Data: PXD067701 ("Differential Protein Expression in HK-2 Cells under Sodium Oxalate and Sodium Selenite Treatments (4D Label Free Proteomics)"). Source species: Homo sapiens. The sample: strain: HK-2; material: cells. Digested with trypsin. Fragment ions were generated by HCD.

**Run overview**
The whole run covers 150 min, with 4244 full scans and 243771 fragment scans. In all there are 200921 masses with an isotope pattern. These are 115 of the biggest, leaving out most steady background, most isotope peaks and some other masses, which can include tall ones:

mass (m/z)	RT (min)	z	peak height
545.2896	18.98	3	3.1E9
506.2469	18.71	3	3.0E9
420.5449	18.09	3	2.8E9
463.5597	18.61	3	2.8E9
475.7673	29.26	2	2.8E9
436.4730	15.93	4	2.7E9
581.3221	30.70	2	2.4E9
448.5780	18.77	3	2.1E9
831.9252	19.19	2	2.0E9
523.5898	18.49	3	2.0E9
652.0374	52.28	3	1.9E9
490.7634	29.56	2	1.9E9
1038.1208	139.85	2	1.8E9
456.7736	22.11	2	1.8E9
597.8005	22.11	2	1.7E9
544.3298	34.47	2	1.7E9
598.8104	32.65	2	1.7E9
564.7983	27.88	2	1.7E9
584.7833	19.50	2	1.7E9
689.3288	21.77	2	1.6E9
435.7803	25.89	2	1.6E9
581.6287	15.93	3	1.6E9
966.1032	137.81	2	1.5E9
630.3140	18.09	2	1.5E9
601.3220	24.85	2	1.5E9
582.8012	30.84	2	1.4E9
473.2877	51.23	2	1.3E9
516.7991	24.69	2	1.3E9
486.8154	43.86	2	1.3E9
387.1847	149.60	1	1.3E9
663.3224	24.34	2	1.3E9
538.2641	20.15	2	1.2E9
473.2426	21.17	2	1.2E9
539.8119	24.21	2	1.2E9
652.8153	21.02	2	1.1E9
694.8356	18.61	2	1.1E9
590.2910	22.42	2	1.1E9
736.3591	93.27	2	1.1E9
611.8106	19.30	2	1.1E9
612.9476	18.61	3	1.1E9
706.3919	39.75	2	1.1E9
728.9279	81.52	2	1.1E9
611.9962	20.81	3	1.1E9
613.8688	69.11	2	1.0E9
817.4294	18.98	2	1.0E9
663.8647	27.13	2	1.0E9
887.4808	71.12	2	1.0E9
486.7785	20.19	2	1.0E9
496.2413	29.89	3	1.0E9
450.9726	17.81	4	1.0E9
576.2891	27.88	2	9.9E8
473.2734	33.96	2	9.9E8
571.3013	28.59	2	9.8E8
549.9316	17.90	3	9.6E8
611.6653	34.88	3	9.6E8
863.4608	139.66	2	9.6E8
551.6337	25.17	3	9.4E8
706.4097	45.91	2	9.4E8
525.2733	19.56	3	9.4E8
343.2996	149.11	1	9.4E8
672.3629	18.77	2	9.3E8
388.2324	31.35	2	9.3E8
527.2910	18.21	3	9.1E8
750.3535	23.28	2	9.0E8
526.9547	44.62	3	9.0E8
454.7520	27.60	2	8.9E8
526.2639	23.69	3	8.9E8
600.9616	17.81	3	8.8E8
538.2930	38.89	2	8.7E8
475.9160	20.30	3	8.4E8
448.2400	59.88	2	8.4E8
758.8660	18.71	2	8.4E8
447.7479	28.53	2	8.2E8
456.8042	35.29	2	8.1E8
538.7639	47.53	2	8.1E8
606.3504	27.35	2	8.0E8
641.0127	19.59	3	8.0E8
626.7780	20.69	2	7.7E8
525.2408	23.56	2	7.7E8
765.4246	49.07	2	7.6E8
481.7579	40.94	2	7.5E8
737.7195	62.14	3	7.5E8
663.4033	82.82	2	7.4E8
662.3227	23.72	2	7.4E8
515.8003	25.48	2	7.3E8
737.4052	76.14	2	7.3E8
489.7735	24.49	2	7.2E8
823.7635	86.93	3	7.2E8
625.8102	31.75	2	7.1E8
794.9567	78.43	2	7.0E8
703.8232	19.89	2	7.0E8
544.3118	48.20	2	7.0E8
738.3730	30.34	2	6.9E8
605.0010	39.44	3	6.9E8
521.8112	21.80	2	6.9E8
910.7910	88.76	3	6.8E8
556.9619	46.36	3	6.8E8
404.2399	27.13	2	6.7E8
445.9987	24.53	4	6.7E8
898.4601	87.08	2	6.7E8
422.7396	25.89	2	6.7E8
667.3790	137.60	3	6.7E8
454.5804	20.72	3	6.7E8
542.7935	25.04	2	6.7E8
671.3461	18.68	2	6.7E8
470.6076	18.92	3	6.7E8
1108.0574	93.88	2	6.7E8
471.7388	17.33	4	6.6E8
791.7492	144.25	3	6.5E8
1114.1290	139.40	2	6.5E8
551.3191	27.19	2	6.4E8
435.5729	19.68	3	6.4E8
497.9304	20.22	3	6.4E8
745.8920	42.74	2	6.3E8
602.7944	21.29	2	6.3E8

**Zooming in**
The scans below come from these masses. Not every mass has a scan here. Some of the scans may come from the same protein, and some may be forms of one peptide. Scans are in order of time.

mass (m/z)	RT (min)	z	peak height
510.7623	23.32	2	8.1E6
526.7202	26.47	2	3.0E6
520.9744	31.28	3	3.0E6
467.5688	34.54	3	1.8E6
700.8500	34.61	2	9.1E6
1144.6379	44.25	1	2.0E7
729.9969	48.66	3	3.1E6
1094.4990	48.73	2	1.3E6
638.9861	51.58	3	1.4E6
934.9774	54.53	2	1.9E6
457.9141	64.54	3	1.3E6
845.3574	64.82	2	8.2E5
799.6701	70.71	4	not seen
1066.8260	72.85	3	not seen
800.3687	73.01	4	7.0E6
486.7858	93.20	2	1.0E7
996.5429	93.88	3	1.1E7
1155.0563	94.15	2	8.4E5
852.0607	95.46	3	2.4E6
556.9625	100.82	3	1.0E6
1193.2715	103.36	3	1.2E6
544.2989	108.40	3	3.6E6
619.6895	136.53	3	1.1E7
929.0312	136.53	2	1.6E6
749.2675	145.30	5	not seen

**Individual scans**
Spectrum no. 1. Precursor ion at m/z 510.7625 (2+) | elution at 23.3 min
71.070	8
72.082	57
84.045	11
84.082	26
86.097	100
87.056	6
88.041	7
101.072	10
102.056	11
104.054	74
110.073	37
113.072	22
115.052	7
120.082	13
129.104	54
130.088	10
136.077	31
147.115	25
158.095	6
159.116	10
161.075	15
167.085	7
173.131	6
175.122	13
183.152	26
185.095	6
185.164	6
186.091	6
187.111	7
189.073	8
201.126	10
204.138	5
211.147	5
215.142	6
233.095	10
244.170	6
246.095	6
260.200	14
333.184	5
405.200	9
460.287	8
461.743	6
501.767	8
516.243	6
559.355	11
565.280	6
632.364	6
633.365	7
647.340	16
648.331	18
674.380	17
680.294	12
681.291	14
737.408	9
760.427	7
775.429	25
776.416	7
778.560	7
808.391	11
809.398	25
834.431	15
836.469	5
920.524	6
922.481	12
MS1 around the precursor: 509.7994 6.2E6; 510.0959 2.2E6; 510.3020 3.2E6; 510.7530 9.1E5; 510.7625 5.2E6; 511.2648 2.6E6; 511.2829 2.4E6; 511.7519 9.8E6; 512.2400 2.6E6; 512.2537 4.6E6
Sequences that fit: {"GGMTDVAEIK": 0.90}
Source protein: Lon protease homolog, mitochondrial (LONP1, P36776)
Identified fragments:
71.070	8	none
72.082	57	immonium V
84.045	11	immonium E-H2O
84.082	26	immonium K-NH3
86.097	100	immonium L/I
87.056	6	a2+
88.041	7	immonium D
101.072	10	none
102.056	11	immonium E
104.054	74	immonium M
110.073	37	none
113.072	22	none
115.052	7	b2+
120.082	13	none
129.104	54	y1-H2O+
130.088	10	y1-NH3+
136.077	31	none
147.115	25	y1+
158.095	6	none
159.116	10	none
161.075	15	none
167.085	7	none
173.131	6	none
175.122	13	none
183.152	26	none
185.095	6	none
185.164	6	none
186.091	6	none
187.111	7	none
189.073	8	none
201.126	10	none
204.138	5	none
211.147	5	none
215.142	6	none
233.095	10	none
244.170	6	none
246.095	6	b3+
260.200	14	y2+
333.184	5	none
405.200	9	none
460.287	8	y4+
461.743	6	none
501.767	8	none
516.243	6	none
559.355	11	y5+
565.280	6	none
632.364	6	none
633.365	7	none
647.340	16	none
648.331	18	none
674.380	17	y6+
680.294	12	none
681.291	14	none
737.408	9	none
760.427	7	none
775.429	25	y7+
776.416	7	none
778.560	7	none
808.391	11	none
809.398	25	none
834.431	15	none
836.469	5	none
920.524	6	none
922.481	12	none

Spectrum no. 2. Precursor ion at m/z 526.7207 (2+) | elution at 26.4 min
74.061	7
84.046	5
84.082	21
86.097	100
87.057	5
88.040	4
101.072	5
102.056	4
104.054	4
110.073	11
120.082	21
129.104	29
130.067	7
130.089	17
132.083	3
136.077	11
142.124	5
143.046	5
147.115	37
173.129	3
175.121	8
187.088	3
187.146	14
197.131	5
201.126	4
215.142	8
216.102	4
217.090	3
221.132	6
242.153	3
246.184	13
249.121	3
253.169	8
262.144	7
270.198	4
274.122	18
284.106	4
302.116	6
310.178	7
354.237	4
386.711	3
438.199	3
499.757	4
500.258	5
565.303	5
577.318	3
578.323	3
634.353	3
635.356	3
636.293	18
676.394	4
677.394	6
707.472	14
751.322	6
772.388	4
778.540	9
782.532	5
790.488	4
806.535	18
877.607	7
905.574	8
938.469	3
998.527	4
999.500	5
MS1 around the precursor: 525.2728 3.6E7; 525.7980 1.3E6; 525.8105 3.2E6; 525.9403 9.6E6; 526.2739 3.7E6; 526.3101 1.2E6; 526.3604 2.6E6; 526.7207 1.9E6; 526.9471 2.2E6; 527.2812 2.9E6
Sequences that fit: no reliable match

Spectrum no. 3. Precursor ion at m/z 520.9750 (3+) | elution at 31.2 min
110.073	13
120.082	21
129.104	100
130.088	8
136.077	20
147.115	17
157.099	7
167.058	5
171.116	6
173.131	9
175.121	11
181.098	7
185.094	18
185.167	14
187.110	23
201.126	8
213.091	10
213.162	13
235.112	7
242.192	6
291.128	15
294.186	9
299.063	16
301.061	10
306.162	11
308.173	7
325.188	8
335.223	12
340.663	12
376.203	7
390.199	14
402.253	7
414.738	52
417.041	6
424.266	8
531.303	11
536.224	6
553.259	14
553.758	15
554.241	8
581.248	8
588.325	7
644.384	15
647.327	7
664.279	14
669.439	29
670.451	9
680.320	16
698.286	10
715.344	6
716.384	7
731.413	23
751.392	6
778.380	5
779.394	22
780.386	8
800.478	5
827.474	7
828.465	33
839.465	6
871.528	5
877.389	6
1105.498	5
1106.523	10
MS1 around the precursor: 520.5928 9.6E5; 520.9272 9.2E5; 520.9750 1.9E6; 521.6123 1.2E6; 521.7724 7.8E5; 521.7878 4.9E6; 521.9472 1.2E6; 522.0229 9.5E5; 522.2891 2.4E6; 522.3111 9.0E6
Sequences that fit: {"HRDGDVVLPAGVVVK": 0.90}
Source protein: Smad nuclear-interacting protein 1 (SNIP1, Q8TAD8)
Identified fragments:
110.073	13	immonium H
120.082	21	none
129.104	100	y1-H2O+
130.088	8	y1-NH3+
136.077	20	none
147.115	17	y1+
157.099	7	none
167.058	5	none
171.116	6	none
173.131	9	y3++
175.121	11	none
181.098	7	none
185.094	18	none
185.167	14	none
187.110	23	none
201.126	8	none
213.091	10	none
213.162	13	none
235.112	7	none
242.192	6	none
291.128	15	b5++
294.186	9	none
299.063	16	none
301.061	10	none
306.162	11	none
308.173	7	none
325.188	8	none
335.223	12	y7++
340.663	12	b6++
376.203	7	none
390.199	14	b7++
402.253	7	none
414.738	52	none
417.041	6	none
424.266	8	none
531.303	11	none
536.224	6	none
553.259	14	a5+
553.758	15	none
554.241	8	none
581.248	8	b5+
588.325	7	none
644.384	15	none
647.327	7	none
664.279	14	none
669.439	29	y7+
670.451	9	none
680.320	16	b6+
698.286	10	none
715.344	6	none
716.384	7	none
731.413	23	none
751.392	6	a7+
778.380	5	none
779.394	22	b7+
780.386	8	none
800.478	5	none
827.474	7	none
828.465	33	none
839.465	6	none
871.528	5	none
877.389	6	none
1105.498	5	none
1106.523	10	none

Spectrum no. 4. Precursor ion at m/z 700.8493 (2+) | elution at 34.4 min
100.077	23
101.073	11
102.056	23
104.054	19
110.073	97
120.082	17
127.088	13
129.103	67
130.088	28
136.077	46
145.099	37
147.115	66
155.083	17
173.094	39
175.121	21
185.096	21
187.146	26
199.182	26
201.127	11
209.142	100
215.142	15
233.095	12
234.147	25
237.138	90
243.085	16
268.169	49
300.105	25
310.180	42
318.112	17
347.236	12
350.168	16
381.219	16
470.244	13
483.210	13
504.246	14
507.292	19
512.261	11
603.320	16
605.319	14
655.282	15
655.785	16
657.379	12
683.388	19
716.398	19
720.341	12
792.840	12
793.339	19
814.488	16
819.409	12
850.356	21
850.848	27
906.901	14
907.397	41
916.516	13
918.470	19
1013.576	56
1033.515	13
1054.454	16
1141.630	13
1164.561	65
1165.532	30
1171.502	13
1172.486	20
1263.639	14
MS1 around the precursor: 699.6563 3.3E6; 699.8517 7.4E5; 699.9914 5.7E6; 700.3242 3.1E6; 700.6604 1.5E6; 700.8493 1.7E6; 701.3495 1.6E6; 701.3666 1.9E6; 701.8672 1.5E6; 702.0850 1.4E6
Sequences that fit: {"HVMDVVDEELSK": 0.99}
Source protein: Lon protease homolog, mitochondrial (LONP1, P36776)
Identified fragments:
100.077	23	none
101.073	11	none
102.056	23	immonium E
104.054	19	immonium M
110.073	97	immonium H
120.082	17	none
127.088	13	none
129.103	67	y1-H2O+
130.088	28	y1-NH3+
136.077	46	none
145.099	37	none
147.115	66	y1+
155.083	17	none
173.094	39	none
175.121	21	none
185.096	21	none
187.146	26	none
199.182	26	none
201.127	11	none
209.142	100	a2+
215.142	15	none
233.095	12	none
234.147	25	y2+
237.138	90	b2+
243.085	16	none
268.169	49	none
300.105	25	none
310.180	42	none
318.112	17	none
347.236	12	y3+
350.168	16	b3-H2O+
381.219	16	none
470.244	13	none
483.210	13	b4+
504.246	14	none
507.292	19	none
512.261	11	none
603.320	16	none
605.319	14	y5+
655.282	15	none
655.785	16	none
657.379	12	none
683.388	19	none
716.398	19	none
720.341	12	y6+
792.840	12	none
793.339	19	none
814.488	16	none
819.409	12	y7+
850.356	21	none
850.848	27	none
906.901	14	none
907.397	41	b8-H2O+
916.516	13	none
918.470	19	y8+
1013.576	56	none
1033.515	13	y9+
1054.454	16	b9+
1141.630	13	none
1164.561	65	y10+
1165.532	30	none
1171.502	13	none
1172.486	20	none
1263.639	14	y11+

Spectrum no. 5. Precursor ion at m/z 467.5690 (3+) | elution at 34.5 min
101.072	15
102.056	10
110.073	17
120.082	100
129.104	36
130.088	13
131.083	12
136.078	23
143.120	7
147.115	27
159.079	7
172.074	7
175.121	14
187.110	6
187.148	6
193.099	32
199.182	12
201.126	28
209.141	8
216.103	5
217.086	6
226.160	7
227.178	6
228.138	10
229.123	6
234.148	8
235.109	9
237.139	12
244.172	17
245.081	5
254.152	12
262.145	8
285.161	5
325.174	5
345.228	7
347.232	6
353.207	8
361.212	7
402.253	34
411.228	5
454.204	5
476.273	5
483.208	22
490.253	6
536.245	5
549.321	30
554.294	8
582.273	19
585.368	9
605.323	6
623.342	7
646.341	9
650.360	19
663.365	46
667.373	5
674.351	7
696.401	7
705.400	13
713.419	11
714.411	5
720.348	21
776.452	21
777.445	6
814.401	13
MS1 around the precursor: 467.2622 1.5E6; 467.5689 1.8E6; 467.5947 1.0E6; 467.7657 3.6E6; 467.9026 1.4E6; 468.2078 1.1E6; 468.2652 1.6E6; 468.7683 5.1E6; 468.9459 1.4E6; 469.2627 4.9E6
The same neutral mass as scan 4, in a different charge state and at about the same time. The peaks in common include scan 4's b2+, b4+, y1+, y2+, y3+, y5+ and y6+.
Sequences that fit: {"HVMDVVDEELSK": 0.99}
Source protein: Lon protease homolog, mitochondrial (LONP1, P36776)
Identified fragments:
101.072	15	none
102.056	10	immonium E
110.073	17	immonium H
120.082	100	none
129.104	36	y1-H2O+
130.088	13	y1-NH3+
131.083	12	none
136.078	23	none
143.120	7	none
147.115	27	y1+
159.079	7	none
172.074	7	none
175.121	14	none
187.110	6	none
187.148	6	none
193.099	32	none
199.182	12	none
201.126	28	none
209.141	8	a2+
216.103	5	none
217.086	6	none
226.160	7	none
227.178	6	none
228.138	10	none
229.123	6	none
234.148	8	y2+
235.109	9	none
237.139	12	b2+
244.172	17	none
245.081	5	none
254.152	12	none
262.145	8	none
285.161	5	none
325.174	5	none
345.228	7	none
347.232	6	y3+
353.207	8	none
361.212	7	none
402.253	34	none
411.228	5	none
454.204	5	b8-H2O++
476.273	5	y4+
483.208	22	b4+
490.253	6	none
536.245	5	none
549.321	30	none
554.294	8	none
582.273	19	b5+
585.368	9	none
605.323	6	y5+
623.342	7	none
646.341	9	none
650.360	19	none
663.365	46	none
667.373	5	none
674.351	7	none
696.401	7	none
705.400	13	none
713.419	11	none
714.411	5	none
720.348	21	y6+
776.452	21	none
777.445	6	none
814.401	13	none

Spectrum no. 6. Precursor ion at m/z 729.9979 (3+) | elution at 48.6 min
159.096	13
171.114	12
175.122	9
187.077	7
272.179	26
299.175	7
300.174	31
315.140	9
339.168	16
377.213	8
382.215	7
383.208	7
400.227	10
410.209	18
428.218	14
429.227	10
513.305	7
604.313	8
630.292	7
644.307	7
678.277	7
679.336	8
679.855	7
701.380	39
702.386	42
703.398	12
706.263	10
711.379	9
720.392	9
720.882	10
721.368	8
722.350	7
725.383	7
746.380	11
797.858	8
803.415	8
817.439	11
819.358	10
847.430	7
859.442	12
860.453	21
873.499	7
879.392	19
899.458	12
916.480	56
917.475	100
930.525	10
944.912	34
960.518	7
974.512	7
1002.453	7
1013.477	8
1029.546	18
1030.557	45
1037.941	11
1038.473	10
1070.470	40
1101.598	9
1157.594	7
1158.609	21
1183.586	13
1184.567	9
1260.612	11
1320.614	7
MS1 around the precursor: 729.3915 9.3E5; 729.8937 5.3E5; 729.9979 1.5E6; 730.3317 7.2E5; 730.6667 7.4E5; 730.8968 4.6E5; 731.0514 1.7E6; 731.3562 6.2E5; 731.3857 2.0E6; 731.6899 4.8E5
Sequences that fit: {"IWMYNC[+57.0215]HIGGSFSEETEK": 0.90}
Source protein: Lysyl oxidase homolog 2 (LOXL2, Q9Y4K0)
Identified fragments:
159.096	13	immonium W
171.114	12	none
175.122	9	none
187.077	7	none
272.179	26	a2+
299.175	7	none
300.174	31	b2+
315.140	9	none
339.168	16	none
377.213	8	y3+
382.215	7	none
383.208	7	none
400.227	10	none
410.209	18	none
428.218	14	none
429.227	10	none
513.305	7	none
604.313	8	none
630.292	7	none
644.307	7	none
678.277	7	none
679.336	8	none
679.855	7	none
701.380	39	none
702.386	42	none
703.398	12	none
706.263	10	none
711.379	9	none
720.392	9	none
720.882	10	none
721.368	8	none
722.350	7	none
725.383	7	none
746.380	11	none
797.858	8	y14++
803.415	8	none
817.439	11	none
819.358	10	none
847.430	7	none
859.442	12	none
860.453	21	none
873.499	7	none
879.392	19	y15++
899.458	12	none
916.480	56	none
917.475	100	none
930.525	10	none
944.912	34	y16++
960.518	7	none
974.512	7	none
1002.453	7	none
1013.477	8	none
1029.546	18	none
1030.557	45	none
1037.941	11	y17++
1038.473	10	none
1070.470	40	y10+
1101.598	9	none
1157.594	7	none
1158.609	21	none
1183.586	13	none
1184.567	9	none
1260.612	11	none
1320.614	7	y12+

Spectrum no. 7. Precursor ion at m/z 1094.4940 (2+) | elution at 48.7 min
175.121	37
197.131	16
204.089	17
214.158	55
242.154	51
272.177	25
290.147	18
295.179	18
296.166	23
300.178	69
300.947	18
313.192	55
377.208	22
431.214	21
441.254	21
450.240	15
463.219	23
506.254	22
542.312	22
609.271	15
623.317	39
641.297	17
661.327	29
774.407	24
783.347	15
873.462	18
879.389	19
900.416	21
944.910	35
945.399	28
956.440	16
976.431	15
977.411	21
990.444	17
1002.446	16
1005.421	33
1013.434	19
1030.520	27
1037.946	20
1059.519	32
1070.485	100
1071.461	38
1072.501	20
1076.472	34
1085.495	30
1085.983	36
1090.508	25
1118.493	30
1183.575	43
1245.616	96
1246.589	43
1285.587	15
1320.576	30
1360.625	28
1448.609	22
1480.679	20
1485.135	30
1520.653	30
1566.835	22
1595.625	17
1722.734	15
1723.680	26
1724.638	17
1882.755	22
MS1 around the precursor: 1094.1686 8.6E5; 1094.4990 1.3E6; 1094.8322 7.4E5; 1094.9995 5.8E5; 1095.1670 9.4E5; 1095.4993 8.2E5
The same neutral mass as scan 6, in a different charge state and at about the same time. Shared peaks include scan 6's b2+, y3+, y10+, y15++, y16++ and y17++.
Sequences that fit: {"IWMYNC[+57.0215]HIGGSFSEETEK": 0.99}
Source protein: Lysyl oxidase homolog 2 (LOXL2, Q9Y4K0)
Identified fragments:
175.121	37	none
197.131	16	none
204.089	17	none
214.158	55	none
242.154	51	none
272.177	25	a2+
290.147	18	none
295.179	18	none
296.166	23	none
300.178	69	b2+
300.947	18	none
313.192	55	none
377.208	22	y3+
431.214	21	b3+
441.254	21	none
450.240	15	none
463.219	23	none
506.254	22	y4+
542.312	22	none
609.271	15	none
623.317	39	none
641.297	17	none
661.327	29	none
774.407	24	none
783.347	15	none
873.462	18	none
879.389	19	y15++
900.416	21	none
944.910	35	y16++
945.399	28	none
956.440	16	y8+
976.431	15	none
977.411	21	none
990.444	17	none
1002.446	16	none
1005.421	33	b7+
1013.434	19	none
1030.520	27	none
1037.946	20	y17++
1059.519	32	none
1070.485	100	y10+
1071.461	38	none
1072.501	20	none
1076.472	34	none
1085.495	30	parent-H2O++
1085.983	36	parent-NH3++
1090.508	25	a8+
1118.493	30	b8+
1183.575	43	y11+
1245.616	96	none
1246.589	43	none
1285.587	15	none
1320.576	30	none
1360.625	28	none
1448.609	22	none
1480.679	20	y13+
1485.135	30	none
1520.653	30	none
1566.835	22	none
1595.625	17	none
1722.734	15	none
1723.680	26	none
1724.638	17	none
1882.755	22	none

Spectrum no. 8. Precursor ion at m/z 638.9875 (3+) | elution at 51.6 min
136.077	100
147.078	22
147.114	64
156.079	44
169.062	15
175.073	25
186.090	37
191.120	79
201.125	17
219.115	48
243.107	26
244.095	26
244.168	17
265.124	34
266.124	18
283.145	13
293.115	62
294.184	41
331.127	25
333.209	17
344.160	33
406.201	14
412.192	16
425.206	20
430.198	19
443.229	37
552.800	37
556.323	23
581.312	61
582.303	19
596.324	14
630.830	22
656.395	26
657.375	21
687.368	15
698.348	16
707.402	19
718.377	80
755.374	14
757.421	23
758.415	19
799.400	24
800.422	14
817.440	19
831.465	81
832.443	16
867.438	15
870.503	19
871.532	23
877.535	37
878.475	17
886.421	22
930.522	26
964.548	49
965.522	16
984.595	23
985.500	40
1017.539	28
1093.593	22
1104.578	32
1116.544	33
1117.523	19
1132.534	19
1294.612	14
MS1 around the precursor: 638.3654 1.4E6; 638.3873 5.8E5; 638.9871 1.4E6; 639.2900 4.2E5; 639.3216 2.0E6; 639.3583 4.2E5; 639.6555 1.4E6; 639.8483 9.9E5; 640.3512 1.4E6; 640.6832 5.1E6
Sequences that fit: {"AFLMQHAPANDYLVTSH": 0.90}
Source protein: Lon protease homolog, mitochondrial (LONP1, P36776)
Identified fragments:
136.077	100	immonium Y
147.078	22	none
147.114	64	none
156.079	44	y1+
169.062	15	none
175.073	25	none
186.090	37	none
191.120	79	a2+
201.125	17	none
219.115	48	b2+
243.107	26	none
244.095	26	none
244.168	17	none
265.124	34	none
266.124	18	none
283.145	13	int. PAN
293.115	62	none
294.184	41	none
331.127	25	none
333.209	17	none
344.160	33	y3+
406.201	14	none
412.192	16	none
425.206	20	none
430.198	19	none
443.229	37	y4+
552.800	37	none
556.323	23	none
581.312	61	none
582.303	19	none
596.324	14	none
630.830	22	none
656.395	26	none
657.375	21	none
687.368	15	none
698.348	16	none
707.402	19	none
718.377	80	none
755.374	14	none
757.421	23	none
758.415	19	none
799.400	24	b7+
800.422	14	none
817.440	19	none
831.465	81	none
832.443	16	none
867.438	15	none
870.503	19	none
871.532	23	none
877.535	37	none
878.475	17	none
886.421	22	none
930.522	26	none
964.548	49	none
965.522	16	none
984.595	23	none
985.500	40	none
1017.539	28	none
1093.593	22	none
1104.578	32	none
1116.544	33	y10+
1117.523	19	none
1132.534	19	none
1294.612	14	none

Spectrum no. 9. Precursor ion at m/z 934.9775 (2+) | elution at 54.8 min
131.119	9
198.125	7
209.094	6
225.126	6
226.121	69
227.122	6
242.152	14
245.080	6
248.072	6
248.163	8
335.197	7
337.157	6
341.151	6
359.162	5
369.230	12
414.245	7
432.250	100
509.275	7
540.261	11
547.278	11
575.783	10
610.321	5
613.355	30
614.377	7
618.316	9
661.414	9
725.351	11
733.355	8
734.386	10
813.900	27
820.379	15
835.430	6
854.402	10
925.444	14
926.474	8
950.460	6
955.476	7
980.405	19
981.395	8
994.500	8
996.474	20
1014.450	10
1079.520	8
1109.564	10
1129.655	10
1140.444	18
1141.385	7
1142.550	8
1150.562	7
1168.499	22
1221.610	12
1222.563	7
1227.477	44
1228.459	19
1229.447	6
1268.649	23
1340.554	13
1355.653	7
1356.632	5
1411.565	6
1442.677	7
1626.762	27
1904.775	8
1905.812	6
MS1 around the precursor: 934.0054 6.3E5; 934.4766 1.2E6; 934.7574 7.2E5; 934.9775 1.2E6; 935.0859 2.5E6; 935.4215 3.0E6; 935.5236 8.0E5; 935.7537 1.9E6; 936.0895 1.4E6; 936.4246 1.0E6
Sequences that fit: none found

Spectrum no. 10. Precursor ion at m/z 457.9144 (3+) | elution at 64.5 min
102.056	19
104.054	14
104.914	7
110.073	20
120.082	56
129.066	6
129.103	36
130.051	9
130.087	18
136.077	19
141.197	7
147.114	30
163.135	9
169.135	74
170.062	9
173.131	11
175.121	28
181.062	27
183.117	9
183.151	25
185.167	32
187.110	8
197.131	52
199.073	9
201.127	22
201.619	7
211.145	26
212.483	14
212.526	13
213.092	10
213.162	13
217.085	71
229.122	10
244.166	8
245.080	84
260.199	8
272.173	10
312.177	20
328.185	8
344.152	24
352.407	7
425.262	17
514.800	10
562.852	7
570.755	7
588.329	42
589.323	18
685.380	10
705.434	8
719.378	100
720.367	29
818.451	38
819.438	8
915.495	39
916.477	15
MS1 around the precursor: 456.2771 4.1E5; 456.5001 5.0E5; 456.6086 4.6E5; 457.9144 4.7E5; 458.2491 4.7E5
Sequences that fit: {"DEVLPVMYIHR": 0.99}
Source protein: Smad nuclear-interacting protein 1 (SNIP1, Q8TAD8)
Identified fragments:
102.056	19	immonium E
104.054	14	immonium M
104.914	7	none
110.073	20	immonium H
120.082	56	none
129.066	6	none
129.103	36	none
130.051	9	none
130.087	18	none
136.077	19	immonium Y
141.197	7	none
147.114	30	none
163.135	9	none
169.135	74	none
170.062	9	none
173.131	11	none
175.121	28	y1+
181.062	27	none
183.117	9	none
183.151	25	none
185.167	32	none
187.110	8	none
197.131	52	none
199.073	9	none
201.127	22	none
201.619	7	none
211.145	26	none
212.483	14	none
212.526	13	none
213.092	10	none
213.162	13	none
217.085	71	a2+
229.122	10	none
244.166	8	none
245.080	84	b2+
260.199	8	none
272.173	10	none
312.177	20	y2+
328.185	8	none
344.152	24	b3+
352.407	7	none
425.262	17	y3+
514.800	10	y8++
562.852	7	none
570.755	7	none
588.329	42	y4+
589.323	18	none
685.380	10	none
705.434	8	none
719.378	100	y5+
720.367	29	none
818.451	38	y6+
819.438	8	none
915.495	39	y7+
916.477	15	none

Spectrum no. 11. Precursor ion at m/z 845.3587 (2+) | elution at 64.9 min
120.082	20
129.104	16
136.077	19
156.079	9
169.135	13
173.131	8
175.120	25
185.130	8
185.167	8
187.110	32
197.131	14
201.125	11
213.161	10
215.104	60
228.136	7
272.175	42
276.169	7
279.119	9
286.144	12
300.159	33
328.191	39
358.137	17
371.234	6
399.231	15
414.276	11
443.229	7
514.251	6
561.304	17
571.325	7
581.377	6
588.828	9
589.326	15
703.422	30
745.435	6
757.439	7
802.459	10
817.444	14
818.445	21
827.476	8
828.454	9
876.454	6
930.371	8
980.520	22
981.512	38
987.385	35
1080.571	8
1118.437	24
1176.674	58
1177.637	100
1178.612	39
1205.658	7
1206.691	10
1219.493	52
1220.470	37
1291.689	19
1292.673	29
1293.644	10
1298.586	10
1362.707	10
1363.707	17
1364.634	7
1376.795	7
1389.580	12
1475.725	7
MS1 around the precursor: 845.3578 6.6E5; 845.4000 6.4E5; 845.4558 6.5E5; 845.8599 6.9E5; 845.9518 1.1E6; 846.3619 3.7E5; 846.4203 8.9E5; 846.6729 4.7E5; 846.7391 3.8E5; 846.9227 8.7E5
Sequences that fit: {"GDQGITMGC[+57.0215]WDMYR": 0.99}
Source protein: Lysyl oxidase homolog 2 (LOXL2, Q9Y4K0)
Identified fragments:
120.082	20	none
129.104	16	none
136.077	19	immonium Y
156.079	9	none
169.135	13	none
173.131	8	none
175.120	25	y1+
185.130	8	none
185.167	8	none
187.110	32	none
197.131	14	none
201.125	11	none
213.161	10	none
215.104	60	none
228.136	7	none
272.175	42	none
276.169	7	none
279.119	9	none
286.144	12	none
300.159	33	none
328.191	39	none
358.137	17	b4+
371.234	6	none
399.231	15	none
414.276	11	none
443.229	7	none
514.251	6	none
561.304	17	none
571.325	7	none
581.377	6	none
588.828	9	none
589.326	15	none
703.422	30	none
745.435	6	none
757.439	7	none
802.459	10	none
817.444	14	none
818.445	21	none
827.476	8	none
828.454	9	none
876.454	6	none
930.371	8	y6+
980.520	22	none
981.512	38	none
987.385	35	y7+
1080.571	8	none
1118.437	24	y8+
1176.674	58	none
1177.637	100	none
1178.612	39	none
1205.658	7	none
1206.691	10	none
1219.493	52	y9+
1220.470	37	none
1291.689	19	none
1292.673	29	none
1293.644	10	none
1298.586	10	none
1362.707	10	none
1363.707	17	none
1364.634	7	none
1376.795	7	none
1389.580	12	y11+
1475.725	7	none

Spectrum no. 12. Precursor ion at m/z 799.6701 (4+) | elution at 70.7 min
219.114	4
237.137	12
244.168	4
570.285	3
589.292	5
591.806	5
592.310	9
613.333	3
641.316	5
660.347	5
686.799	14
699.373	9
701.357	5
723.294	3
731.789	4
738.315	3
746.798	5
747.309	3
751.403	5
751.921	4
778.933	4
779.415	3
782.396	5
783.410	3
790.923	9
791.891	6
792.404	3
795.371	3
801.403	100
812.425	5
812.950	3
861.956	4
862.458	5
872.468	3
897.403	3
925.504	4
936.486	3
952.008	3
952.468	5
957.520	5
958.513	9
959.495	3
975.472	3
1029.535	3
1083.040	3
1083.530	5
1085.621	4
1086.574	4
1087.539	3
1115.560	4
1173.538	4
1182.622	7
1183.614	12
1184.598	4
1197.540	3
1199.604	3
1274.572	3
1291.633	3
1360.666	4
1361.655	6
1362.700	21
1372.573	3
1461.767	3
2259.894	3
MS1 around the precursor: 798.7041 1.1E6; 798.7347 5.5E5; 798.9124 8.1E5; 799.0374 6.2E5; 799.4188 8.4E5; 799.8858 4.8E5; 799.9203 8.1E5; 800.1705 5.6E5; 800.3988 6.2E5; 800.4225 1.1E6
Sequences that fit: {"AFLMQHAPAN[+0.9840]DYLVTSHIHLHVPEGATPK": 0.40, "AFLMQ[+0.9840]HAPANDYLVTSHIHLHVPEGATPK": 0.05}
Source protein: Lon protease homolog, mitochondrial (LONP1, P36776), if the peptide is right
Identified fragments (top candidate):
219.114	4	b2+
237.137	12	y5++
244.168	4	y2+
570.285	3	none
589.292	5	none
591.806	5	none
592.310	9	none
613.333	3	none
641.316	5	none
660.347	5	none
686.799	14	none
699.373	9	y7+
701.357	5	none
723.294	3	none
731.789	4	none
738.315	3	none
746.798	5	none
747.309	3	none
751.403	5	none
751.921	4	none
778.933	4	none
779.415	3	none
782.396	5	none
783.410	3	none
790.923	9	none
791.891	6	none
792.404	3	none
795.371	3	none
801.403	100	none
812.425	5	y15++
812.950	3	none
861.956	4	y16++
862.458	5	y16++ isotope
872.468	3	none
897.403	3	none
925.504	4	none
936.486	3	none
952.008	3	none
952.468	5	none
957.520	5	none
958.513	9	none
959.495	3	none
975.472	3	none
1029.535	3	none
1083.040	3	none
1083.530	5	none
1085.621	4	none
1086.574	4	none
1087.539	3	none
1115.560	4	none
1173.538	4	none
1182.622	7	none
1183.614	12	none
1184.598	4	none
1197.540	3	b11+
1199.604	3	b21++
1274.572	3	none
1291.633	3	none
1360.666	4	none
1361.655	6	none
1362.700	21	none
1372.573	3	none
1461.767	3	none
2259.894	3	none

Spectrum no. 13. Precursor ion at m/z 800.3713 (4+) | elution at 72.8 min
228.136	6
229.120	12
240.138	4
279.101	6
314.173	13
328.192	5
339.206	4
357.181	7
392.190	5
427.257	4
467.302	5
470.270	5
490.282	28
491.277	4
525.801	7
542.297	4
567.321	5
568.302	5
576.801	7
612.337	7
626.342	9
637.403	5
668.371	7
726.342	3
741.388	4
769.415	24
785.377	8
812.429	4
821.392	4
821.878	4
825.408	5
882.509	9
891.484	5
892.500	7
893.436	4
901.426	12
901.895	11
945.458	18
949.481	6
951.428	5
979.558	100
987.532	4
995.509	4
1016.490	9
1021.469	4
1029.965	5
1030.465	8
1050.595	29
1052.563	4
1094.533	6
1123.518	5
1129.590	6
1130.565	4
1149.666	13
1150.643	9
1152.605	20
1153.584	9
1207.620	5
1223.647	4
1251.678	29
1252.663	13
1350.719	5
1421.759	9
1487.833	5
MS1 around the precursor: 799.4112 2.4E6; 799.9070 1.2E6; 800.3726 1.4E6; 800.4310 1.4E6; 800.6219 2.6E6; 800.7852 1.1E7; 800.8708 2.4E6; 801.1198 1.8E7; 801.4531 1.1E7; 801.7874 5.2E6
Sequences that fit: {"VEVYYDGQWGTVC[+57.0215]DDDFSIHAAHVVC[+57.0215]R": 0.90}
Source protein: Lysyl oxidase homolog 2 (LOXL2, Q9Y4K0)
Identified fragments:
228.136	6	none
229.120	12	b2+
240.138	4	none
279.101	6	none
314.173	13	none
328.192	5	b3+
339.206	4	none
357.181	7	none
392.190	5	none
427.257	4	none
467.302	5	none
470.270	5	none
490.282	28	none
491.277	4	none
525.801	7	none
542.297	4	none
567.321	5	none
568.302	5	none
576.801	7	none
612.337	7	none
626.342	9	none
637.403	5	none
668.371	7	none
726.342	3	none
741.388	4	y6+
769.415	24	none
785.377	8	none
812.429	4	y7+
821.392	4	y14++
821.878	4	none
825.408	5	none
882.509	9	none
891.484	5	none
892.500	7	none
893.436	4	none
901.426	12	none
901.895	11	none
945.458	18	none
949.481	6	y8+
951.428	5	none
979.558	100	none
987.532	4	none
995.509	4	none
1016.490	9	none
1021.469	4	y18-NH3++
1029.965	5	y18++
1030.465	8	y18++ isotope
1050.595	29	none
1052.563	4	none
1094.533	6	none
1123.518	5	none
1129.590	6	none
1130.565	4	none
1149.666	13	none
1150.643	9	none
1152.605	20	none
1153.584	9	none
1207.620	5	none
1223.647	4	none
1251.678	29	none
1252.663	13	none
1350.719	5	none
1421.759	9	none
1487.833	5	none

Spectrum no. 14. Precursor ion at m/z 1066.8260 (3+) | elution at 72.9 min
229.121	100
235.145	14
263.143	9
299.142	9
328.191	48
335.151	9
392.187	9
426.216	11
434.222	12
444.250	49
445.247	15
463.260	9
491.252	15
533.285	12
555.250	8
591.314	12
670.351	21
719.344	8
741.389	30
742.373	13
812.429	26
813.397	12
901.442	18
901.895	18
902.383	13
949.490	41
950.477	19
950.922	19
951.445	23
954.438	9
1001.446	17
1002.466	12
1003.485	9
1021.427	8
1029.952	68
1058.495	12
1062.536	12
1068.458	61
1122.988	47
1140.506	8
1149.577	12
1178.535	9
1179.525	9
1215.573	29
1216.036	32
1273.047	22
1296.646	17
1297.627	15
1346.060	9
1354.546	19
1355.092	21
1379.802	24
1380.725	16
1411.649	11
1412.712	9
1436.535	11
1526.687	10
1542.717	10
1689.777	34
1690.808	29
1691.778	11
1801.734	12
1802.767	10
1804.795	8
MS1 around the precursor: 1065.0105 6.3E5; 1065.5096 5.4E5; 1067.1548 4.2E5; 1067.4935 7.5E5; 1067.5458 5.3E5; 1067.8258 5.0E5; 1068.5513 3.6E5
The same neutral mass as scan 13, at another charge and at about the same time. Recurring here: scan 13's b2+, b3+, y6+, y7+, y8+ and y18++.
Sequences that fit: {"VEVYYDGQWGTVC[+57.0215]DDDFSIHAAHVVC[+57.0215]R": 0.99}
Source protein: Lysyl oxidase homolog 2 (LOXL2, Q9Y4K0)
Identified fragments:
229.121	100	b2+
235.145	14	none
263.143	9	none
299.142	9	none
328.191	48	b3+
335.151	9	y2+
392.187	9	none
426.216	11	none
434.222	12	y3+
444.250	49	none
445.247	15	none
463.260	9	a4+
491.252	15	b4+
533.285	12	y4+
555.250	8	int. EVYY
591.314	12	none
670.351	21	y5+
719.344	8	none
741.389	30	y6+
742.373	13	none
812.429	26	y7+
813.397	12	none
901.442	18	none
901.895	18	none
902.383	13	none
949.490	41	y8+
950.477	19	none
950.922	19	y16++
951.445	23	none
954.438	9	b8+
1001.446	17	y17++
1002.466	12	none
1003.485	9	none
1021.427	8	y18-NH3++
1029.952	68	y18++
1058.495	12	none
1062.536	12	none
1068.458	61	none
1122.988	47	y19++
1140.506	8	b9+
1149.577	12	y10+
1178.535	9	y20-NH3++
1179.525	9	b10-H2O+
1215.573	29	none
1216.036	32	none
1273.047	22	y22++
1296.646	17	y11+
1297.627	15	none
1346.060	9	y23-NH3++
1354.546	19	none
1355.092	21	none
1379.802	24	none
1380.725	16	none
1411.649	11	none
1412.712	9	none
1436.535	11	none
1526.687	10	y13+
1542.717	10	none
1689.777	34	none
1690.808	29	none
1691.778	11	none
1801.734	12	none
1802.767	10	none
1804.795	8	none

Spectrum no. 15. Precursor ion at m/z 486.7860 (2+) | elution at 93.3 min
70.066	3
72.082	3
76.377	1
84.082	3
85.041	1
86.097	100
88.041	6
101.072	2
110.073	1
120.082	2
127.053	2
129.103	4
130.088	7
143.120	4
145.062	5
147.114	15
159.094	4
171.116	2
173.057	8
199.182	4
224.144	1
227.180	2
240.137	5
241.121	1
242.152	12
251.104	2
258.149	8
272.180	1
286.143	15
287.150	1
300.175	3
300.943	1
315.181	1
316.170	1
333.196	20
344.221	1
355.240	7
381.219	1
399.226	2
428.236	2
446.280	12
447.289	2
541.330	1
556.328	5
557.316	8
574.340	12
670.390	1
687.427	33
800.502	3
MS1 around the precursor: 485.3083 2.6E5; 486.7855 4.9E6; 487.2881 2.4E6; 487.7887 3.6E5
Sequences that fit: {"DGLLQLWK": 0.99}
Source protein: Pleckstrin homology-like domain family A member 1 (PHLDA1, Q8WV24)
Identified fragments:
70.066	3	none
72.082	3	none
76.377	1	none
84.082	3	immonium K-NH3
85.041	1	none
86.097	100	immonium L/I
88.041	6	a1+
101.072	2	immonium Q
110.073	1	none
120.082	2	none
127.053	2	none
129.103	4	y1-H2O+
130.088	7	y1-NH3+
143.120	4	int. GL-CO
145.062	5	a2+
147.114	15	y1+
159.094	4	immonium W
171.116	2	int. GL
173.057	8	b2+
199.182	4	int. LL-CO
224.144	1	none
227.180	2	int. LL
240.137	5	none
241.121	1	none
242.152	12	int. LQ
251.104	2	none
258.149	8	a3+
272.180	1	int. LW-CO
286.143	15	b3+
287.150	1	none
300.175	3	int. LW
300.943	1	none
315.181	1	none
316.170	1	y2-NH3+
333.196	20	y2+
344.221	1	y5++
355.240	7	int. LLQ
381.219	1	b4-H2O+
399.226	2	b4+
428.236	2	int. QLW
446.280	12	y3+
447.289	2	none
541.330	1	none
556.328	5	y4-H2O+
557.316	8	y4-NH3+
574.340	12	y4+
670.390	1	none
687.427	33	y5+
800.502	3	y6+

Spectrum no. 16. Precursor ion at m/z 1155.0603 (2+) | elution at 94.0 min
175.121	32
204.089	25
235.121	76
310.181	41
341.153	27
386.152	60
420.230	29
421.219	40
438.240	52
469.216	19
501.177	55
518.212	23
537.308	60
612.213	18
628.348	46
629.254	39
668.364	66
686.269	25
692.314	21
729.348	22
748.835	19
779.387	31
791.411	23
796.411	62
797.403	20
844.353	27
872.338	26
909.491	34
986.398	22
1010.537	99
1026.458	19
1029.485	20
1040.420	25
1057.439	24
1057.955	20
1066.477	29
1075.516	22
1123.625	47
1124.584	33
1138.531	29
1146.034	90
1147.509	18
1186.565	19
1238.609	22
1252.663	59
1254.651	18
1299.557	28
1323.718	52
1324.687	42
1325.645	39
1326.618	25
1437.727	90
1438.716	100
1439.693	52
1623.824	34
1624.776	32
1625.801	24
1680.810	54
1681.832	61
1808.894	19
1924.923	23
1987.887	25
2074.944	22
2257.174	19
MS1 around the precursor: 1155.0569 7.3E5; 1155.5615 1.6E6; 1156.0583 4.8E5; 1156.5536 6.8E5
Sequences that fit: {"C[+57.0215]PQDQGWNAEITLQMVQYK": 0.99}
Source protein: Pleckstrin homology-like domain family A member 1 (PHLDA1, Q8WV24)
Identified fragments:
175.121	32	none
204.089	25	none
235.121	76	none
310.181	41	y2+
341.153	27	none
386.152	60	b3+
420.230	29	none
421.219	40	y3-NH3+
438.240	52	y3+
469.216	19	none
501.177	55	b4+
518.212	23	none
537.308	60	y4+
612.213	18	b5-NH3+
628.348	46	none
629.254	39	none
668.364	66	none
686.269	25	b6+
692.314	21	none
729.348	22	none
748.835	19	none
779.387	31	y6-NH3+
791.411	23	none
796.411	62	y6+
797.403	20	none
844.353	27	none
872.338	26	b7+
909.491	34	y7+
986.398	22	b8+
1010.537	99	y8+
1026.458	19	none
1029.485	20	none
1040.420	25	none
1057.439	24	b9+
1057.955	20	none
1066.477	29	none
1075.516	22	none
1123.625	47	y9+
1124.584	33	none
1138.531	29	none
1146.034	90	parent-H2O++
1147.509	18	none
1186.565	19	none
1238.609	22	none
1252.663	59	y10+
1254.651	18	none
1299.557	28	b11+
1323.718	52	y11+
1324.687	42	none
1325.645	39	none
1326.618	25	none
1437.727	90	y12+
1438.716	100	none
1439.693	52	none
1623.824	34	y13+
1624.776	32	none
1625.801	24	none
1680.810	54	y14+
1681.832	61	none
1808.894	19	y15+
1924.923	23	none
1987.887	25	none
2074.944	22	none
2257.174	19	none

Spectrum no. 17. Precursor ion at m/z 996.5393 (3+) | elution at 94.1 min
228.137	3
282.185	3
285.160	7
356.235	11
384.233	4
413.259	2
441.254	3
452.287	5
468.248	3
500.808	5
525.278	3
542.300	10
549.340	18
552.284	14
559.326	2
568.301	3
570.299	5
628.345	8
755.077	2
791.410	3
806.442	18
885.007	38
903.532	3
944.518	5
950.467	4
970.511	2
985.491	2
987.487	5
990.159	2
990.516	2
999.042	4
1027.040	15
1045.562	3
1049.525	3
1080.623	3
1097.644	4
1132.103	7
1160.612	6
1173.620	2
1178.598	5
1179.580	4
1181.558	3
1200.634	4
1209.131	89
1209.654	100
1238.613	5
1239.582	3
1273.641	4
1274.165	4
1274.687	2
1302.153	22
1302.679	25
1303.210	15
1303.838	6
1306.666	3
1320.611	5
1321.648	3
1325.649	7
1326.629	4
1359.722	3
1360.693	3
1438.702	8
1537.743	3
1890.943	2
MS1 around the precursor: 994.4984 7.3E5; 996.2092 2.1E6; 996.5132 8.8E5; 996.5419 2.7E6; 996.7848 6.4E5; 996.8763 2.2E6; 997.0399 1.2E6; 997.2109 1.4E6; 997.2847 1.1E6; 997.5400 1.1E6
Sequences that fit: {"GGLGVGEPGPLGGGGSGGPQ[+0.9840]MGLPPPPPALRPR": 0.75}
Source protein: PDZ domain-containing protein GIPC1 (GIPC1, O14908), if the peptide is right
Identified fragments:
228.137	3	b3+
282.185	3	int. PAL
285.160	7	b4+
356.235	11	a5+
384.233	4	b5+
413.259	2	a6+
441.254	3	b6+
452.287	5	y8++
468.248	3	none
500.808	5	y9++
525.278	3	none
542.300	10	a7+
549.340	18	y10++
552.284	14	b7-H2O+
559.326	2	none
568.301	3	none
570.299	5	b7+
628.345	8	none
755.077	2	none
791.410	3	none
806.442	18	none
885.007	38	none
903.532	3	none
944.518	5	none
950.467	4	none
970.511	2	y20++
985.491	2	none
987.487	5	none
990.159	2	none
990.516	2	parent-H2O+++
999.042	4	y21++
1027.040	15	none
1045.562	3	none
1049.525	3	none
1080.623	3	y10-NH3+
1097.644	4	y10+
1132.103	7	none
1160.612	6	none
1173.620	2	none
1178.598	5	none
1179.580	4	none
1181.558	3	none
1200.634	4	y26-H2O++
1209.131	89	none
1209.654	100	y26++
1238.613	5	none
1239.582	3	none
1273.641	4	none
1274.165	4	y27++
1274.687	2	none
1302.153	22	none
1302.679	25	y28++
1303.210	15	none
1303.838	6	none
1306.666	3	b17+
1320.611	5	none
1321.648	3	none
1325.649	7	none
1326.629	4	none
1359.722	3	none
1360.693	3	none
1438.702	8	none
1537.743	3	none
1890.943	2	b23+

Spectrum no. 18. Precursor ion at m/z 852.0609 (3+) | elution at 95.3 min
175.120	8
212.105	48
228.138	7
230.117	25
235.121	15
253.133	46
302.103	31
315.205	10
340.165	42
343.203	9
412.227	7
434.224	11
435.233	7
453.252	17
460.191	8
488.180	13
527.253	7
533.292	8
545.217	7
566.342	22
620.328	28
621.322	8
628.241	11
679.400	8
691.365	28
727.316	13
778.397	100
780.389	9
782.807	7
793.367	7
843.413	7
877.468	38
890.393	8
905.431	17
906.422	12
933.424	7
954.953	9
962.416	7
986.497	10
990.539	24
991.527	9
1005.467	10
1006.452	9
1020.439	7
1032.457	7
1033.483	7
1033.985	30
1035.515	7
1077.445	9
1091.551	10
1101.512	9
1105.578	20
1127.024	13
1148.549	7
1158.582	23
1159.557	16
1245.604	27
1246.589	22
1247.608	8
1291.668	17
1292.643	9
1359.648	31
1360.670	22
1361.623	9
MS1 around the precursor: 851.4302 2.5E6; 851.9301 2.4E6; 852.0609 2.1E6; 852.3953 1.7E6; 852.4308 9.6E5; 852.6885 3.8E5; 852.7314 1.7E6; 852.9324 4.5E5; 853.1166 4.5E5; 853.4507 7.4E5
Sequences that fit: {"N[+0.9840]GEWGTVC[+57.0215]DDKWDLVSASVVC[+57.0215]R": 0.98}
Source protein: Lysyl oxidase homolog 2 (LOXL2, Q9Y4K0)
Identified fragments:
175.120	8	y1+
212.105	48	none
228.138	7	none
230.117	25	none
235.121	15	none
253.133	46	none
302.103	31	b3+
315.205	10	none
340.165	42	none
343.203	9	none
412.227	7	none
434.224	11	y3+
435.233	7	none
453.252	17	none
460.191	8	none
488.180	13	b4+
527.253	7	none
533.292	8	y4+
545.217	7	none
566.342	22	none
620.328	28	y5+
621.322	8	none
628.241	11	b6-H2O+
679.400	8	none
691.365	28	y6+
727.316	13	b7-H2O+
778.397	100	y7+
780.389	9	none
782.807	7	b13++
793.367	7	none
843.413	7	none
877.468	38	y8+
890.393	8	none
905.431	17	y15++
906.422	12	none
933.424	7	none
954.953	9	y16++
962.416	7	none
986.497	10	none
990.539	24	y9+
991.527	9	none
1005.467	10	y17++
1006.452	9	none
1020.439	7	none
1032.457	7	none
1033.483	7	none
1033.985	30	y18++
1035.515	7	none
1077.445	9	none
1091.551	10	none
1101.512	9	b20-H2O++
1105.578	20	y10+
1127.024	13	y19++
1148.549	7	none
1158.582	23	none
1159.557	16	none
1245.604	27	none
1246.589	22	none
1247.608	8	none
1291.668	17	y11+
1292.643	9	none
1359.648	31	none
1360.670	22	none
1361.623	9	none

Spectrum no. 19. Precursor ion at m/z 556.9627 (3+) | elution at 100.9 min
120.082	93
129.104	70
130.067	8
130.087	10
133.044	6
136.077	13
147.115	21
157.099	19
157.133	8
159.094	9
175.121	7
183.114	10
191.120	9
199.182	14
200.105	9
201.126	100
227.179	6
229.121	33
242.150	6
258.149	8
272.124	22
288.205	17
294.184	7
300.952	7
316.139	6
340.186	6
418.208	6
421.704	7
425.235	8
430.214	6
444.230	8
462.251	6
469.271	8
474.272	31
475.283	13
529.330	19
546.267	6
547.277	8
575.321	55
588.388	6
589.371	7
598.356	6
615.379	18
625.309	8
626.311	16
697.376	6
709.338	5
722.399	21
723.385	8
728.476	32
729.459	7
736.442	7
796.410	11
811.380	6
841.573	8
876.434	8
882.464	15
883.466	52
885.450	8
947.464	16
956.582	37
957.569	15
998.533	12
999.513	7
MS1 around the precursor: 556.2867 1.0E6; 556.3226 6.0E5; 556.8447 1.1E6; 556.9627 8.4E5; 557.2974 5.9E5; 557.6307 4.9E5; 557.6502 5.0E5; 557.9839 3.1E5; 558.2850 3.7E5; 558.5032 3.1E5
Sequences that fit: {"NPIHIWDAFTGELR": 0.99}
Source protein: Telomerase Cajal body protein 1 (WRAP53, Q9BUR4)
Identified fragments:
120.082	93	immonium F
129.104	70	none
130.067	8	none
130.087	10	none
133.044	6	none
136.077	13	none
147.115	21	none
157.099	19	none
157.133	8	none
159.094	9	immonium W
175.121	7	y1+
183.114	10	none
191.120	9	none
199.182	14	none
200.105	9	none
201.126	100	none
227.179	6	none
229.121	33	y4-NH3++
242.150	6	none
258.149	8	none
272.124	22	none
288.205	17	y2+
294.184	7	none
300.952	7	none
316.139	6	none
340.186	6	none
418.208	6	none
421.704	7	none
425.235	8	none
430.214	6	b7-NH3++
444.230	8	b4-H2O+
462.251	6	b4+
469.271	8	none
474.272	31	y4+
475.283	13	none
529.330	19	none
546.267	6	none
547.277	8	none
575.321	55	b5+
588.388	6	none
589.371	7	none
598.356	6	none
615.379	18	none
625.309	8	none
626.311	16	none
697.376	6	none
709.338	5	none
722.399	21	y6+
723.385	8	none
728.476	32	none
729.459	7	none
736.442	7	none
796.410	11	none
811.380	6	none
841.573	8	none
876.434	8	b7+
882.464	15	none
883.466	52	none
885.450	8	none
947.464	16	b8+
956.582	37	none
957.569	15	none
998.533	12	none
999.513	7	none

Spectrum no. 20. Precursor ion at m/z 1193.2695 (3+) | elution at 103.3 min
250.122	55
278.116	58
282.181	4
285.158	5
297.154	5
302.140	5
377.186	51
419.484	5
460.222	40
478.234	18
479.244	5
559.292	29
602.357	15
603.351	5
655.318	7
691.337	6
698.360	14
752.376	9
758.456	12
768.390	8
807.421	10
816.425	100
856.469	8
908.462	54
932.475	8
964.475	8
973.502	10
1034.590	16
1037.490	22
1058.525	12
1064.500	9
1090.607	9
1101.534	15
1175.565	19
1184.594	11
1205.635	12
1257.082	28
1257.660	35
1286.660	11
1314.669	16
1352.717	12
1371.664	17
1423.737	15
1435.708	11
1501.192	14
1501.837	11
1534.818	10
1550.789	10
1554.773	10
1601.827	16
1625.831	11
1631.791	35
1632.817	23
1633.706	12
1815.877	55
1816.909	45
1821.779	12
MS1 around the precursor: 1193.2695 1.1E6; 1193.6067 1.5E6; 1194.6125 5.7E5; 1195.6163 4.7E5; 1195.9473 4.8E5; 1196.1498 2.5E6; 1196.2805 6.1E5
Sequences that fit: {"NYVTVMQNNPLTSGLEPSPPQ[+0.9840]C[+57.0215]DYIRPSLTGK": 0.80}
Source protein: SH2/SH3 adapter protein NCK1 (NCK1, P16333), if the peptide is right
Identified fragments:
250.122	55	a2+
278.116	58	b2+
282.181	4	none
285.158	5	none
297.154	5	none
302.140	5	none
377.186	51	b3+
419.484	5	none
460.222	40	b4-H2O+
478.234	18	b4+
479.244	5	none
559.292	29	b5-H2O+
602.357	15	y6+
603.351	5	none
655.318	7	none
691.337	6	none
698.360	14	none
752.376	9	none
758.456	12	y7+
768.390	8	y13++
807.421	10	none
816.425	100	none
856.469	8	none
908.462	54	none
932.475	8	none
964.475	8	y17-H2O++
973.502	10	none
1034.590	16	y9+
1037.490	22	none
1058.525	12	y19++
1064.500	9	b9+
1090.607	9	none
1101.534	15	none
1175.565	19	none
1184.594	11	none
1205.635	12	none
1257.082	28	none
1257.660	35	y23++
1286.660	11	none
1314.669	16	y24++
1352.717	12	none
1371.664	17	y25++
1423.737	15	none
1435.708	11	y26++
1501.192	14	none
1501.837	11	none
1534.818	10	none
1550.789	10	y28++
1554.773	10	none
1601.827	16	none
1625.831	11	none
1631.791	35	none
1632.817	23	b15+
1633.706	12	none
1815.877	55	none
1816.909	45	y16+
1821.779	12	none

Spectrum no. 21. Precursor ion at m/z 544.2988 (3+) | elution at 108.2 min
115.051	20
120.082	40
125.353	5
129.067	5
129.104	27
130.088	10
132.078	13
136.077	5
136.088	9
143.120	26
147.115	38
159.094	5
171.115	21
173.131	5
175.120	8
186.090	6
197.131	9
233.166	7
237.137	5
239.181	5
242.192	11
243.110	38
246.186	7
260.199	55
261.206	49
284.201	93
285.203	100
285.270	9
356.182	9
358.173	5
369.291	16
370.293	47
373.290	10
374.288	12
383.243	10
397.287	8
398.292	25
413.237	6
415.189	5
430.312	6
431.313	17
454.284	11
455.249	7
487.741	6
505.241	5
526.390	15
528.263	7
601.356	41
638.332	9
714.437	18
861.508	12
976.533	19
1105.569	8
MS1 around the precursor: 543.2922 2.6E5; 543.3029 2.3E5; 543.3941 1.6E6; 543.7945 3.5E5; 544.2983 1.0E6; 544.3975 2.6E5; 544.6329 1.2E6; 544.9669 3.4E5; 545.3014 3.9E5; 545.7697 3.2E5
Sequences that fit: {"GGQIGLEDFIFAHVK": 0.95}
Source protein: PDZ domain-containing protein GIPC1 (GIPC1, O14908) (or a close relative)
Identified fragments:
115.051	20	b2+
120.082	40	immonium F
125.353	5	none
129.067	5	none
129.104	27	y1-H2O+
130.088	10	y1-NH3+
132.078	13	none
136.077	5	none
136.088	9	none
143.120	26	none
147.115	38	y1+
159.094	5	none
171.115	21	none
173.131	5	none
175.120	8	none
186.090	6	none
197.131	9	none
233.166	7	none
237.137	5	none
239.181	5	none
242.192	11	none
243.110	38	b3+
246.186	7	y2+
260.199	55	none
261.206	49	none
284.201	93	int. IGL
285.203	100	none
285.270	9	none
356.182	9	none
358.173	5	none
369.291	16	none
370.293	47	none
373.290	10	none
374.288	12	none
383.243	10	y3+
397.287	8	none
398.292	25	none
413.237	6	none
415.189	5	int. GLED
430.312	6	none
431.313	17	none
454.284	11	y4+
455.249	7	none
487.741	6	none
505.241	5	none
526.390	15	none
528.263	7	none
601.356	41	y5+
638.332	9	y11++
714.437	18	y6+
861.508	12	y7+
976.533	19	y8+
1105.569	8	y9+

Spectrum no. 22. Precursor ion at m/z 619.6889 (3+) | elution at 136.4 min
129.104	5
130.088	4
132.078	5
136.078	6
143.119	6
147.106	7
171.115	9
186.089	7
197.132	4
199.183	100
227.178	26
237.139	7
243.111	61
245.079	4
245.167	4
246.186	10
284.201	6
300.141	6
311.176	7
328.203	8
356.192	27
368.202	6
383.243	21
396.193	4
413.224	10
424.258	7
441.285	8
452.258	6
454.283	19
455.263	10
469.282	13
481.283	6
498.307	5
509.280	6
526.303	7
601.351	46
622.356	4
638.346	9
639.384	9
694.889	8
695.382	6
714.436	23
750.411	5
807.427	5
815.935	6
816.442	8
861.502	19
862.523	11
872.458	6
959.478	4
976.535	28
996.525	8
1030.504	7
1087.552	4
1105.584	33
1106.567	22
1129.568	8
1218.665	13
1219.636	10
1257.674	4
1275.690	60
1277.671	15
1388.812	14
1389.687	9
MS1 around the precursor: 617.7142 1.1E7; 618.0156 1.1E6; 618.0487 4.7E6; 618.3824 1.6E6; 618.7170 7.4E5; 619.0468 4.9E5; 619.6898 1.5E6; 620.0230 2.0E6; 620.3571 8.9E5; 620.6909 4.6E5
Compared with scan 21, the neutral mass is about 226.17 Da heavier. The peaks in common include that scan's y3+, y4+, y5+, y6+, y7+, y8+, y9+ and y11++. Moved by the same mass: that scan's b3+ to 469.282 (b5+ here).
Sequences that fit: {"LLGGQIGLEDFIFAHVK": 0.95}
Source protein: PDZ domain-containing protein GIPC1 (GIPC1, O14908) (or a close relative)
Identified fragments:
129.104	5	y1-H2O+
130.088	4	y1-NH3+
132.078	5	none
136.078	6	none
143.119	6	int. LG-CO
147.106	7	none
171.115	9	int. LG
186.089	7	int. GQ
197.132	4	none
199.183	100	a2+
227.178	26	b2+
237.139	7	int. HV
243.111	61	int. GGQ
245.079	4	int. ED
245.167	4	none
246.186	10	y2+
284.201	6	b3+
300.141	6	none
311.176	7	none
328.203	8	none
356.192	27	none
368.202	6	none
383.243	21	y3+
396.193	4	none
413.224	10	none
424.258	7	none
441.285	8	a5+
452.258	6	b5-NH3+
454.283	19	y4+
455.263	10	none
469.282	13	b5+
481.283	6	none
498.307	5	none
509.280	6	none
526.303	7	none
601.351	46	y5+
622.356	4	b7-NH3+
638.346	9	y11++
639.384	9	b7+
694.889	8	y12++
695.382	6	none
714.436	23	y6+
750.411	5	y13-NH3++
807.427	5	y15-NH3++
815.935	6	y15++
816.442	8	y15++ isotope
861.502	19	y7+
862.523	11	none
872.458	6	none
959.478	4	none
976.535	28	y8+
996.525	8	none
1030.504	7	none
1087.552	4	y9-H2O+
1105.584	33	y9+
1106.567	22	none
1129.568	8	none
1218.665	13	y10+
1219.636	10	none
1257.674	4	y11-H2O+
1275.690	60	y11+
1277.671	15	none
1388.812	14	none
1389.687	9	none

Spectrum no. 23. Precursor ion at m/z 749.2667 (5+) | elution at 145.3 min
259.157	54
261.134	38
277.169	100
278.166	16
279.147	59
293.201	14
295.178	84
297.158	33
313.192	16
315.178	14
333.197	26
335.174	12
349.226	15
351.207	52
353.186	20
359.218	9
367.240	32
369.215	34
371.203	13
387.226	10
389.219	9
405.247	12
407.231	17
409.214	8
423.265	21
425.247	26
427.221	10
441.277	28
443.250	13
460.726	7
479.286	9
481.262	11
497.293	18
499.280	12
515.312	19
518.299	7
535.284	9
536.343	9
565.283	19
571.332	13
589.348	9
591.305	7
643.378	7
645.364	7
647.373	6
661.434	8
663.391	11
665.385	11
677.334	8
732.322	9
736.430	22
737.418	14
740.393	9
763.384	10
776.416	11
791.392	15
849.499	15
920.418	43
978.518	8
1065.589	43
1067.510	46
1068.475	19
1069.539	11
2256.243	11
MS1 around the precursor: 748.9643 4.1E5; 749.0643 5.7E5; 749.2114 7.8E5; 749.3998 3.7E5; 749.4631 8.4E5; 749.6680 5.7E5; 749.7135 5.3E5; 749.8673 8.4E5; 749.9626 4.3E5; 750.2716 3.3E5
Sequences that fit: no reliable match

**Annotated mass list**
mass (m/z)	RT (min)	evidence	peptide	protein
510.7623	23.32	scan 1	GGMTDVAEIK	LONP1
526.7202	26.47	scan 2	unlabelled	-
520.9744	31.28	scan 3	HRDGDVVLPAGVVVK	SNIP1
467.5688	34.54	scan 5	HVMDVVDEELSK	LONP1
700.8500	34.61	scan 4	HVMDVVDEELSK	LONP1
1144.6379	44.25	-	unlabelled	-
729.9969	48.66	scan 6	IWMYNC[+57.0215]HIGGSFSEETEK	LOXL2
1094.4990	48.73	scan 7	IWMYNC[+57.0215]HIGGSFSEETEK	LOXL2
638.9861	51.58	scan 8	AFLMQHAPANDYLVTSH	LONP1
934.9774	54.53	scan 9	unlabelled	-
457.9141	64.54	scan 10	DEVLPVMYIHR	SNIP1
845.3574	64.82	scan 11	GDQGITMGC[+57.0215]WDMYR	LOXL2
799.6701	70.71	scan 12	AFLMQHAPAN[+0.9840]DYLVTSHIHLHVPEGATPK (only a guess)	LONP1, if the peptide is right
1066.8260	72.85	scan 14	VEVYYDGQWGTVC[+57.0215]DDDFSIHAAHVVC[+57.0215]R	LOXL2
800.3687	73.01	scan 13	VEVYYDGQWGTVC[+57.0215]DDDFSIHAAHVVC[+57.0215]R	LOXL2
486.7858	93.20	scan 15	DGLLQLWK	PHLDA1
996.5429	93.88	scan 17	GGLGVGEPGPLGGGGSGGPQ[+0.9840]MGLPPPPPALRPR (uncertain)	GIPC1, if the peptide is right
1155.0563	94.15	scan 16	C[+57.0215]PQDQGWNAEITLQMVQYK	PHLDA1
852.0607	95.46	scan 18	N[+0.9840]GEWGTVC[+57.0215]DDKWDLVSASVVC[+57.0215]R	LOXL2
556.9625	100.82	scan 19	NPIHIWDAFTGELR	WRAP53
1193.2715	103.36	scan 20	NYVTVMQNNPLTSGLEPSPPQ[+0.9840]C[+57.0215]DYIRPSLTGK (uncertain)	NCK1, if the peptide is right
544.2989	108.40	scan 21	GGQIGLEDFIFAHVK	GIPC1 (or a close relative)
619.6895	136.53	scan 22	LLGGQIGLEDFIFAHVK	GIPC1 (or a close relative)
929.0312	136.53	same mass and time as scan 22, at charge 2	LLGGQIGLEDFIFAHVK	GIPC1 (or a close relative)
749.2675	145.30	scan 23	unlabelled	-

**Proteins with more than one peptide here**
- Scans 1, 4, 5 and 8: 3 peptides of Lon protease homolog, mitochondrial (LONP1, P36776). These scans cover residues 433-444, 550-559 and 823-839 of its 959 residues. Scan 12 may belong here too.
- Scans 3 and 10: 2 peptides of Smad nuclear-interacting protein 1 (SNIP1, Q8TAD8). These scans cover residues 16-30 and 267-277 of its 396 residues.
- Scans 6, 7, 11, 13, 14 and 18: 4 peptides of Lysyl oxidase homolog 2 (LOXL2, Q9Y4K0). These scans cover residues 72-98, 344-365, 677-690 and 741-758 of its 774 residues.
- Scans 15 and 16: 2 peptides of Pleckstrin homology-like domain family A member 1 (PHLDA1, Q8WV24). These scans cover residues 161-168 and 266-284 of its 401 residues.
- Scans 21 and 22: 2 peptides of PDZ domain-containing protein GIPC1 (GIPC1, O14908). These scans cover residues 112-128 of its 333 residues. Each could also come from a close relative. Scan 17 may belong here too.